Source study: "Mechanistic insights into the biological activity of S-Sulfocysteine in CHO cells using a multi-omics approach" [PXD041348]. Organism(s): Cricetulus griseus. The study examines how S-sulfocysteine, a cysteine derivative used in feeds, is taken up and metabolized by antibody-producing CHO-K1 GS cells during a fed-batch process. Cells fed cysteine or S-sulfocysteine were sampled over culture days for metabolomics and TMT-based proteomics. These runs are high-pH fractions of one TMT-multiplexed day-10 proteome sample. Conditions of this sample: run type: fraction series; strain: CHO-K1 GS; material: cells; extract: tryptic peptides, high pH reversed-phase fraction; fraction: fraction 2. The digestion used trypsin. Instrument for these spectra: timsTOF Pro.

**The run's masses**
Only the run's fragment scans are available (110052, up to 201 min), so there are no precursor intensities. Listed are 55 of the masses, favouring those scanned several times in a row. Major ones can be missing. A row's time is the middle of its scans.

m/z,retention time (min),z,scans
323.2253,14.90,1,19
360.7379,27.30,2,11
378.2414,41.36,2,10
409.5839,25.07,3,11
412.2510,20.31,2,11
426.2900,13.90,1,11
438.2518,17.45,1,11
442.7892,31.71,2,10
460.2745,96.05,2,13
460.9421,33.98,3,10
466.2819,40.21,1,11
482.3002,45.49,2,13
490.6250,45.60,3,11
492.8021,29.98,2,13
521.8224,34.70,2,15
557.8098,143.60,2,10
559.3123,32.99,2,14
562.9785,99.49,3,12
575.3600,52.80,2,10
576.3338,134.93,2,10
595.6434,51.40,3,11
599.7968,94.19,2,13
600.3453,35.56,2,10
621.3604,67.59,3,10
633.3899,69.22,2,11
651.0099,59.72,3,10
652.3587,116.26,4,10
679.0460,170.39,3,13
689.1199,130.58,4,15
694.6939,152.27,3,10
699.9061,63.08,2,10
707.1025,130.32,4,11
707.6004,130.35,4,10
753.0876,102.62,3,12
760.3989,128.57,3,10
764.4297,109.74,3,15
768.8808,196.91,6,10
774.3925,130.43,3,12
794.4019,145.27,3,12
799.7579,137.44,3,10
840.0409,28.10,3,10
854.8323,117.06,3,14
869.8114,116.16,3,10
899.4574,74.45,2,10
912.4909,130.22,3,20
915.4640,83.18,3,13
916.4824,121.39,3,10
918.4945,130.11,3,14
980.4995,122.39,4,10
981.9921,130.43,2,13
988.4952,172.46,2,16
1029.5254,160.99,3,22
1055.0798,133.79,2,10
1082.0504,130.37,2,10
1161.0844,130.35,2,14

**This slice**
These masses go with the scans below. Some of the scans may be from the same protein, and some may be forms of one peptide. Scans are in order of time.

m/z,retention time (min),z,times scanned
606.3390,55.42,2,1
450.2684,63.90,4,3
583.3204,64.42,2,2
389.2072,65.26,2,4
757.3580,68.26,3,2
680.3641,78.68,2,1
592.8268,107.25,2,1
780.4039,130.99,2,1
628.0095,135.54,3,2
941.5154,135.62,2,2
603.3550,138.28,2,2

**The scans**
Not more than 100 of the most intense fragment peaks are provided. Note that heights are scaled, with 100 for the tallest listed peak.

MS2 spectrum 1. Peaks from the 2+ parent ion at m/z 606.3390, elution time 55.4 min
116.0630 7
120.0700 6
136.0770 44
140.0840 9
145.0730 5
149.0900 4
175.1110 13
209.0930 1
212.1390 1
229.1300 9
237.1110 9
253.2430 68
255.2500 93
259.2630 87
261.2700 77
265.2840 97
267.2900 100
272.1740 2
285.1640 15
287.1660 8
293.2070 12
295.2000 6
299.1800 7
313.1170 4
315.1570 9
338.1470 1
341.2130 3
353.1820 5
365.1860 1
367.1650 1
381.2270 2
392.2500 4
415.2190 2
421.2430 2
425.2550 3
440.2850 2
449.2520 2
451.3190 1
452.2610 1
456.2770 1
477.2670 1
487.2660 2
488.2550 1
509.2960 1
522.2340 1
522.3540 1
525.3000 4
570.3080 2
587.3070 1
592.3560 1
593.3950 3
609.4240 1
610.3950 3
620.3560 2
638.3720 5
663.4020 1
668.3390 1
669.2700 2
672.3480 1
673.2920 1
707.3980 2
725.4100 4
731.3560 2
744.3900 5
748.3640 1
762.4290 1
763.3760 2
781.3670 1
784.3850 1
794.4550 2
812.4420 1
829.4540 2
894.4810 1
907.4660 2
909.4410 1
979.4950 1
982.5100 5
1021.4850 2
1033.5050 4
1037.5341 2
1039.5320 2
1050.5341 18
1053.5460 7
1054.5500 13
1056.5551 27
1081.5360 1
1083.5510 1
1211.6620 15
Proposed peptide: (tmtpro)-YGLSSQPR
Certainty: strong
Alternatives: none in contention
From: Elongator complex protein 3 (Elp3, G3I6L2)
Fragment annotation:
| m/z | ion |
|---|---|
| 136.0770 | Imm-Y |
| 1211.6620 | prec |
| 638.3720 | b3 |
| 744.3900 | y7 |
| 725.4100 | b4 |
| 525.3000 | b2 |
| 610.3950 | a3 |
| 487.2660 | y4 |
| 440.2850 | a1 |
| 707.3980 | b4-H2O |
| 1037.5341 | b7 |
| 272.1740 | y2 |
| 812.4420 | b5 |

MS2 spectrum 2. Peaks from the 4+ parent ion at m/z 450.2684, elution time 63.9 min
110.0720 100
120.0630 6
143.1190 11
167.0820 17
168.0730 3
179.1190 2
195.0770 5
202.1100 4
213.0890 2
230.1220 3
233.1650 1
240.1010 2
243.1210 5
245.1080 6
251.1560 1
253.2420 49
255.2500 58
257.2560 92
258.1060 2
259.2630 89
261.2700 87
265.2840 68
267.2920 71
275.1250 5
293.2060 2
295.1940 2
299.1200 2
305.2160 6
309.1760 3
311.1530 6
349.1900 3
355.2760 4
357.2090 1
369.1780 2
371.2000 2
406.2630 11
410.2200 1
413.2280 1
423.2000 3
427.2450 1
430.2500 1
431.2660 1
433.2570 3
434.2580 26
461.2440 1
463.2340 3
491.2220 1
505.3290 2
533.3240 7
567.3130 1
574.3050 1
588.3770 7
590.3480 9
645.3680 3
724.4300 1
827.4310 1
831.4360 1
Proposed peptide: (tmtpro)-EVGIQEIHHK(tmtpro)
Certainty: strong
Alternatives: none in contention
From: Elongator complex protein 3 (Elp3, G3I6L2)
Fragment annotation:
| m/z | ion |
|---|---|
| 110.0720 | Imm-H |
| 434.2580 | b1 |
| 406.2630 | a1 |
| 590.3480 | b3 |
| 588.3770 | y2 |
| 533.3240 | b2 |
| 305.2160 | cleaved tag |
| 505.3290 | a2 |

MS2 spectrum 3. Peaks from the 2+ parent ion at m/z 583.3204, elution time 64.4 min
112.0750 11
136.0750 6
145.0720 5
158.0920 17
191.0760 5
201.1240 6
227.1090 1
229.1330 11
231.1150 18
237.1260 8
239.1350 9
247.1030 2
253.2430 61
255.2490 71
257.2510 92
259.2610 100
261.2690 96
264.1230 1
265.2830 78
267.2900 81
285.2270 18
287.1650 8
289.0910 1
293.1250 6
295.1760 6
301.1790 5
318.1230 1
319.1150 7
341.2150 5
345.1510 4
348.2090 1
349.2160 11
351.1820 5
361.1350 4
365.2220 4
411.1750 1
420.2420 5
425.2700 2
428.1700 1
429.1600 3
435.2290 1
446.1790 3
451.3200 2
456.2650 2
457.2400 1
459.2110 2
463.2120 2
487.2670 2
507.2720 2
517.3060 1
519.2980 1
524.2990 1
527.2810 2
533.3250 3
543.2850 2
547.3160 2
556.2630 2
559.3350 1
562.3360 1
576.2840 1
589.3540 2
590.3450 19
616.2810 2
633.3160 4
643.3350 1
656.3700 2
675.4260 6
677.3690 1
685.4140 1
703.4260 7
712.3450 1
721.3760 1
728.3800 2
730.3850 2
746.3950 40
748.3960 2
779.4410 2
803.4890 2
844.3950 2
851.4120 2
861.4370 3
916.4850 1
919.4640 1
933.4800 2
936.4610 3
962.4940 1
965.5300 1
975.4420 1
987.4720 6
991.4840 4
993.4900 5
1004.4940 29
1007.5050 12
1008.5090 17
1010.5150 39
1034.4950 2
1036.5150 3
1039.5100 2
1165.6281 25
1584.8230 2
Proposed peptide: (tmtpro)-DLGIQC(cam)R
Certainty: strong
Alternatives: none in contention
From: Elongator complex protein 3 (Elp3, G3I6L2)
Fragment annotation:
| m/z | ion |
|---|---|
| 746.3950 | y6 |
| 1165.6281 | prec |
| 590.3450 | b3 |
| 158.0920 | y1-NH3 |
| 703.4260 | b4 |
| 420.2420 | b1 |
| 633.3160 | y5 |
| 446.1790 | y3-NH3 |
| 533.3250 | b2 |
| 463.2120 | y3 |
| 616.2810 | y5-NH3 |
| 576.2840 | y4 |
| 318.1230 | y2-NH3 |
| 685.4140 | b4-H2O |

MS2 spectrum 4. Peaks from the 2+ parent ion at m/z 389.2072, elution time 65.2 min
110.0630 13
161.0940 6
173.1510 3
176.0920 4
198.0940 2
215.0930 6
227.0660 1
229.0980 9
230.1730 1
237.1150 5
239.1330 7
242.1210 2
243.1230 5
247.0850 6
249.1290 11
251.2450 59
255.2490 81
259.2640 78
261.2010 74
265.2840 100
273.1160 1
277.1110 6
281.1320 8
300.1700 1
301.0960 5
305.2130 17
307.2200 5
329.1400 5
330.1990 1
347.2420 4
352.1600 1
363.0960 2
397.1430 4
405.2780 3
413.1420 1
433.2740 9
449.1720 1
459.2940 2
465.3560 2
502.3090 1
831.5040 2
Proposed peptide: unidentified

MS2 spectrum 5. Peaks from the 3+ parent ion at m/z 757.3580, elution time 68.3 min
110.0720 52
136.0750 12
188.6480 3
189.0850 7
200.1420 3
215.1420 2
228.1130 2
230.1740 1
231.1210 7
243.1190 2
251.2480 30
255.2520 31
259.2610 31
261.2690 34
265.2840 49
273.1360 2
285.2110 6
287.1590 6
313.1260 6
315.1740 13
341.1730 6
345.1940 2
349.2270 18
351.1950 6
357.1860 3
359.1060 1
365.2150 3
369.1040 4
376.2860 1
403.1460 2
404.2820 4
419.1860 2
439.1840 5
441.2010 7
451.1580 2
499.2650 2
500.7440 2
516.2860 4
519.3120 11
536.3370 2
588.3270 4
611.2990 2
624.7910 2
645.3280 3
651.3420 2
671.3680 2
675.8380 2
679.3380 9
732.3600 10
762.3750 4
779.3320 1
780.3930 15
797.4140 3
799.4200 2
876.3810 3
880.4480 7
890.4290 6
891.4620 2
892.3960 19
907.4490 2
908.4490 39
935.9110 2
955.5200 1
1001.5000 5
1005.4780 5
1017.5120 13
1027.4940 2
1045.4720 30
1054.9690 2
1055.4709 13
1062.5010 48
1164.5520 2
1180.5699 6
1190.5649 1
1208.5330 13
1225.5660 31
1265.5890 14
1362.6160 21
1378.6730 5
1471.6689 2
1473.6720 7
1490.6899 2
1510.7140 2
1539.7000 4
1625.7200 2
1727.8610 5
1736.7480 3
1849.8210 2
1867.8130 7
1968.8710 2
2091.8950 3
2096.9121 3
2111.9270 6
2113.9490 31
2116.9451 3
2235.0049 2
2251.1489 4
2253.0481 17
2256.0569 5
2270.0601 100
Proposed peptide: (tmtpro)-VDC(cam)TQHYGLC(cam)SENQVR
Certainty: very strong
Alternatives: none in contention
From: Thioredoxin domain-containing protein 5 (Txndc5, A0A8C2N4D5)
Fragment annotation:
| m/z | ion |
|---|---|
| 2270.0601 | prec |
| 110.0720 | Imm-H |
| 1062.5010 | y9 |
| 908.4490 | b5 |
| 1225.5660 | y10 |
| 1045.4720 | y9-NH3 |
| 1362.6160 | y11 |
| 892.3960 | y7 |
| 780.3930 | b4 |
| 1265.5890 | b8 |
| 1208.5330 | y10-NH3 |
| 136.0750 | Imm-Y |
| 519.3120 | b2 |
| 732.3600 | y6 |
| 679.3380 | b3 |
| 880.4480 | a5 |
| 1473.6720 | y12-NH3 |
| 890.4290 | b5-H2O |
| 1378.6730 | b9 |
| 1005.4780 | y8 |
| 404.2820 | b1 |
| 516.2860 | y4 |
| 762.3750 | b4-H2O |
| 876.3810 | y14++ |
| 645.3280 | y5 |
| 1736.7480 | b12-H2O |
| 1490.6899 | y12 |
| 1625.7200 | b11 |
| 1027.4940 | b6-H2O |
| 651.3420 | a3 |
| 624.7910 | b8-NH3++ |
| 499.2650 | y4-NH3 |
| 376.2860 | a1 |
| 1190.5649 | b7-H2O |

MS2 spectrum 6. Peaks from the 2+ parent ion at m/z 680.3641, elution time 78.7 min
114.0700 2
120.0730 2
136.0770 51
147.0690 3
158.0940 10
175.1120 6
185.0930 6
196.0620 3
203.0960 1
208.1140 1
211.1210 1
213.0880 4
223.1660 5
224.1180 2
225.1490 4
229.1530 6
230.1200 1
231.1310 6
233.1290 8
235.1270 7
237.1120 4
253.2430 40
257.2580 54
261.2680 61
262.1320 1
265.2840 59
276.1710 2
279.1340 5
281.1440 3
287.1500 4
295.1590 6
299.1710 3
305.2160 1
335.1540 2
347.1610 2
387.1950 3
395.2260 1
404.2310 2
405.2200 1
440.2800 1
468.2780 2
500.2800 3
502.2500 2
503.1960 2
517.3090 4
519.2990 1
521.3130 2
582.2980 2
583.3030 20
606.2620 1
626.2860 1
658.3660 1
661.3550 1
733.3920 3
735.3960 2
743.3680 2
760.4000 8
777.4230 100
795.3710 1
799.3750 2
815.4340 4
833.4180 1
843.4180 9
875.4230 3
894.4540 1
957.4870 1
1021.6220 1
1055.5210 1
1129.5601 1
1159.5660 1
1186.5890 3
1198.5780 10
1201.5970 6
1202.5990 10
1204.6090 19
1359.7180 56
Proposed peptide: (tmtpro)-YDPYLQTR
Certainty: strong
Alternatives: none in contention
From: Elongator complex protein 3 (Elp3, G3I6L2)
Fragment annotation:
| m/z | ion |
|---|---|
| 777.4230 | y6 |
| 1359.7180 | prec |
| 136.0770 | Imm-Y |
| 583.3030 | b2 |
| 158.0940 | y1-NH3 |
| 843.4180 | b4 |
| 760.4000 | y6-NH3 |
| 517.3090 | y4 |
| 500.2800 | y4-NH3 |
| 875.4230 | y7-NH3 |
| 387.1950 | y3-NH3 |
| 404.2310 | y3 |
| 468.2780 | b1 |
| 276.1710 | y2 |
| 440.2800 | a1 |
| 305.2160 | cleaved tag |

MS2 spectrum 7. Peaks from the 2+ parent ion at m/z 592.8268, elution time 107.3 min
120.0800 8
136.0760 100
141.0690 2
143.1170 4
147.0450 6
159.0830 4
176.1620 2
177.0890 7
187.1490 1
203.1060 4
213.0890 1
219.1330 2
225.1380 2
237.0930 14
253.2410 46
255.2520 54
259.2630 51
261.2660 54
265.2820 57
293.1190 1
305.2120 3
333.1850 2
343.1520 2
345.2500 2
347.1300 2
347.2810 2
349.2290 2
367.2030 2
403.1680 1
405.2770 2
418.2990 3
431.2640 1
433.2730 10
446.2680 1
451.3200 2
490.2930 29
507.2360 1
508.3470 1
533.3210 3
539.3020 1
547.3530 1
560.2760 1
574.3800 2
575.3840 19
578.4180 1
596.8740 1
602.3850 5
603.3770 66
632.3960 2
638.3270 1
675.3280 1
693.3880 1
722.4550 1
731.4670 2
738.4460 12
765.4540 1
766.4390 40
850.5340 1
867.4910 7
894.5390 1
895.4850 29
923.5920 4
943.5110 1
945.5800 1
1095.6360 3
Proposed peptide: (tmtpro)-QGLYELSA
Certainty: strong
Alternatives: none in contention
From: Thioredoxin domain-containing protein 5 (Txndc5, A0A8C2N4D5)
Fragment annotation:
| m/z | ion |
|---|---|
| 136.0760 | Imm-Y |
| 603.3770 | b3 |
| 766.4390 | b4 |
| 895.4850 | b5 |
| 490.2930 | b2 |
| 575.3840 | a3 |
| 738.4460 | a4 |
| 433.2730 | b1 |
| 177.0890 | y2 |
| 867.4910 | a5 |
| 305.2120 | cleaved tag |
| 405.2770 | a1 |

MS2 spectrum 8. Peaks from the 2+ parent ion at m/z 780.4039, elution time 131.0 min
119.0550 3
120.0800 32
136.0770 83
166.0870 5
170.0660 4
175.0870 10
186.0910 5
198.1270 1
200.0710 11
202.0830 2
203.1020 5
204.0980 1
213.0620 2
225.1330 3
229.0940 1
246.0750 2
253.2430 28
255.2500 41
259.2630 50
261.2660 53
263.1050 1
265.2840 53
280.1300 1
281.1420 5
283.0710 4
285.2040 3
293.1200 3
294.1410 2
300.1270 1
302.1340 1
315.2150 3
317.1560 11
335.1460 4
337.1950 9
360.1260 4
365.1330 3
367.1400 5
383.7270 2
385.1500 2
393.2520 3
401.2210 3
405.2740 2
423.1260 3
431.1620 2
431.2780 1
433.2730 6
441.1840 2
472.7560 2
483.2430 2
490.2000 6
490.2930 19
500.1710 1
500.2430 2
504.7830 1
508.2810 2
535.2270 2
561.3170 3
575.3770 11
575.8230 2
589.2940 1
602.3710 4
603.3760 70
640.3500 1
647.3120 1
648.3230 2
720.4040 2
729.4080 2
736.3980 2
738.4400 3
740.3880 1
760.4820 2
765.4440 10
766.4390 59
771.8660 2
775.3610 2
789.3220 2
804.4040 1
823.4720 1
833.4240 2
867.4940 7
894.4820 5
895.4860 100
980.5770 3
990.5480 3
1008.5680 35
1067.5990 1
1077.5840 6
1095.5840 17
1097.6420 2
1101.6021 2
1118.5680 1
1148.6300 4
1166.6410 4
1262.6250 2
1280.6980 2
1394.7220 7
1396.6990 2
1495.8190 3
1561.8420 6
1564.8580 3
Against scan 7, the neutral mass is about 375.15 Da heavier. Shared peaks include scan 7's b1, b2, b3, b4 and b5.
Proposed peptide: (tmtpro)-QGLYELSANNF
Certainty: very strong
Alternatives: none in contention
From: Thioredoxin domain-containing protein 5 (Txndc5, A0A8C2N4D5)
Fragment annotation:
| m/z | ion |
|---|---|
| 895.4860 | b5 |
| 136.0770 | Imm-Y |
| 603.3760 | b3 |
| 766.4390 | b4 |
| 1008.5680 | b6 |
| 120.0800 | Imm-F |
| 490.2930 | b2 |
| 1095.5840 | b7 |
| 575.3770 | a3 |
| 867.4940 | a5 |
| 1394.7220 | b10 |
| 433.2730 | b1 |
| 1077.5840 | b7-H2O |
| 166.0870 | y1 |
| 1166.6410 | b8 |
| 1148.6300 | b8-H2O |
| 990.5480 | b6-H2O |
| 980.5770 | a6 |
| 1280.6980 | b9 |
| 405.2740 | a1 |
| 263.1050 | y2-NH3 |
| 647.3120 | y6-H2O |
| 1067.5990 | a7 |
| 280.1300 | y2 |
| 229.0940 | internal NN |

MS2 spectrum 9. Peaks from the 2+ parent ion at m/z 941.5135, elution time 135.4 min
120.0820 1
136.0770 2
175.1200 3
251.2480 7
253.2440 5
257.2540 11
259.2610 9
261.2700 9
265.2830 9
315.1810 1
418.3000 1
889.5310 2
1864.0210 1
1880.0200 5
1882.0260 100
Proposed peptide: (tmtpro)-LEIGVQSVYEDVAR
Certainty: weak
Alternatives: none in contention
From: Elongator complex protein 3 (Elp3, G3I6L2), if the peptide is right
Fragment annotation:
| m/z | ion |
|---|---|
| 1882.0260 | prec |
| 175.1200 | y1 |
| 136.0770 | Imm-Y |
| 418.3000 | b1 |

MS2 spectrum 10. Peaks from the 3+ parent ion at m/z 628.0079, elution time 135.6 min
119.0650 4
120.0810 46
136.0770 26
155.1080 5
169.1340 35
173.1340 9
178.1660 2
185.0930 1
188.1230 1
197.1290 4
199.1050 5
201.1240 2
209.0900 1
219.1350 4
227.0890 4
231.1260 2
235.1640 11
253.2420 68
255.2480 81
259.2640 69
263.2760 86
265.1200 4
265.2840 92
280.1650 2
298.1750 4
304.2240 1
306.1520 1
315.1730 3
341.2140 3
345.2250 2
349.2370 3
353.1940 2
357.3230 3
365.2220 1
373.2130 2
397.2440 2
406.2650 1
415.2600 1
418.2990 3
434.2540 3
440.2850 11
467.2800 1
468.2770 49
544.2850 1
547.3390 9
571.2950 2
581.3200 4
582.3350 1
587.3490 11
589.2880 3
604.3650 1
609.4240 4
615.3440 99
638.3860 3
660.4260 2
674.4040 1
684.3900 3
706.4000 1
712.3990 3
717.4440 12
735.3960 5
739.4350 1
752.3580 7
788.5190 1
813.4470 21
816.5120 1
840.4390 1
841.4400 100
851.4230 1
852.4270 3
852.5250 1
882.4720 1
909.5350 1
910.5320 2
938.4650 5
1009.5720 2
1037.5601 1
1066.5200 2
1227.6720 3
Proposed peptide: (tmtpro)-LEIGVQSVYEDVAR
Certainty: strong
Alternatives: none in contention
From: Elongator complex protein 3 (Elp3, G3I6L2)
Fragment annotation:
| m/z | ion |
|---|---|
| 136.0770 | Imm-Y |
| 717.4440 | b4 |
| 547.3390 | b2 |
| 752.3580 | y6 |
| 938.4650 | y8 |
| 589.2880 | y5 |
| 418.2990 | b1 |
| 345.2250 | y3 |
| 1066.5200 | y9 |
| 660.4260 | b3 |
| 816.5120 | b5 |
| 851.4230 | y7 |
| 788.5190 | a5 |

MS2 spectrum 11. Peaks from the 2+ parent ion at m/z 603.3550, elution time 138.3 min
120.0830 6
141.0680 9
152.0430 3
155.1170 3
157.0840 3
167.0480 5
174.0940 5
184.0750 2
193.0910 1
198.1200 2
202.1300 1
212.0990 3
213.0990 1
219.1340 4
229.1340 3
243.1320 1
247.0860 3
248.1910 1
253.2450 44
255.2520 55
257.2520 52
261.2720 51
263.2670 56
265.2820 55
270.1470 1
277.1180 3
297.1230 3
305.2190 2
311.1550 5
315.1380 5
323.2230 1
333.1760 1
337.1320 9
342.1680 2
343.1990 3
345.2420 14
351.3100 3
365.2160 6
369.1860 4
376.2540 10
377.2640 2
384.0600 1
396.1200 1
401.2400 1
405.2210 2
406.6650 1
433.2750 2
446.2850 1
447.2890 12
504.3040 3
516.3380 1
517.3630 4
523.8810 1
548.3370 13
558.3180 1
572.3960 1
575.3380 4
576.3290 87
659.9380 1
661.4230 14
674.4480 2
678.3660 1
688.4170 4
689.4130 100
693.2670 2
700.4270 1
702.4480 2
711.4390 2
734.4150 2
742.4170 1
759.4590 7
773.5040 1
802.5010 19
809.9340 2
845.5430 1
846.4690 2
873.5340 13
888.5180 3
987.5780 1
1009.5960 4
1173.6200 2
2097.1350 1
Proposed peptide: not identified

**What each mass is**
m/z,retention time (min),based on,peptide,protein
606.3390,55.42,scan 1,(tmtpro)-YGLSSQPR,Elp3
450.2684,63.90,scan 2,(tmtpro)-EVGIQEIHHK(tmtpro),Elp3
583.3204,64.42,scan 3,(tmtpro)-DLGIQC(cam)R,Elp3
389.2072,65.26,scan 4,unassigned,-
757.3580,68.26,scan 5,(tmtpro)-VDC(cam)TQHYGLC(cam)SENQVR,Txndc5
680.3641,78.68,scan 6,(tmtpro)-YDPYLQTR,Elp3
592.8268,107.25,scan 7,(tmtpro)-QGLYELSA,Txndc5
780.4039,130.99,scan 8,(tmtpro)-QGLYELSANNF,Txndc5
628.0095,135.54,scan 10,(tmtpro)-LEIGVQSVYEDVAR,Elp3
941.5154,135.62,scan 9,(tmtpro)-LEIGVQSVYEDVAR (uncertain),"Elp3, if the peptide is right"
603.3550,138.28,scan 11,unassigned,-

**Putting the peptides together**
- Scans 1, 2, 3, 6 and 10: 5 peptides of Elongator complex protein 3 (Elp3, G3I6L2). These scans cover residues 58-65, 151-158, 252-265, 402-408 and 414-423 of its 556 residues. Scan 9 may belong here too.
- Scans 5, 7 and 8: 3 peptides of Thioredoxin domain-containing protein 5 (Txndc5, A0A8C2N4D5). These scans cover residues 175-185 and 231-246 of its 417 residues.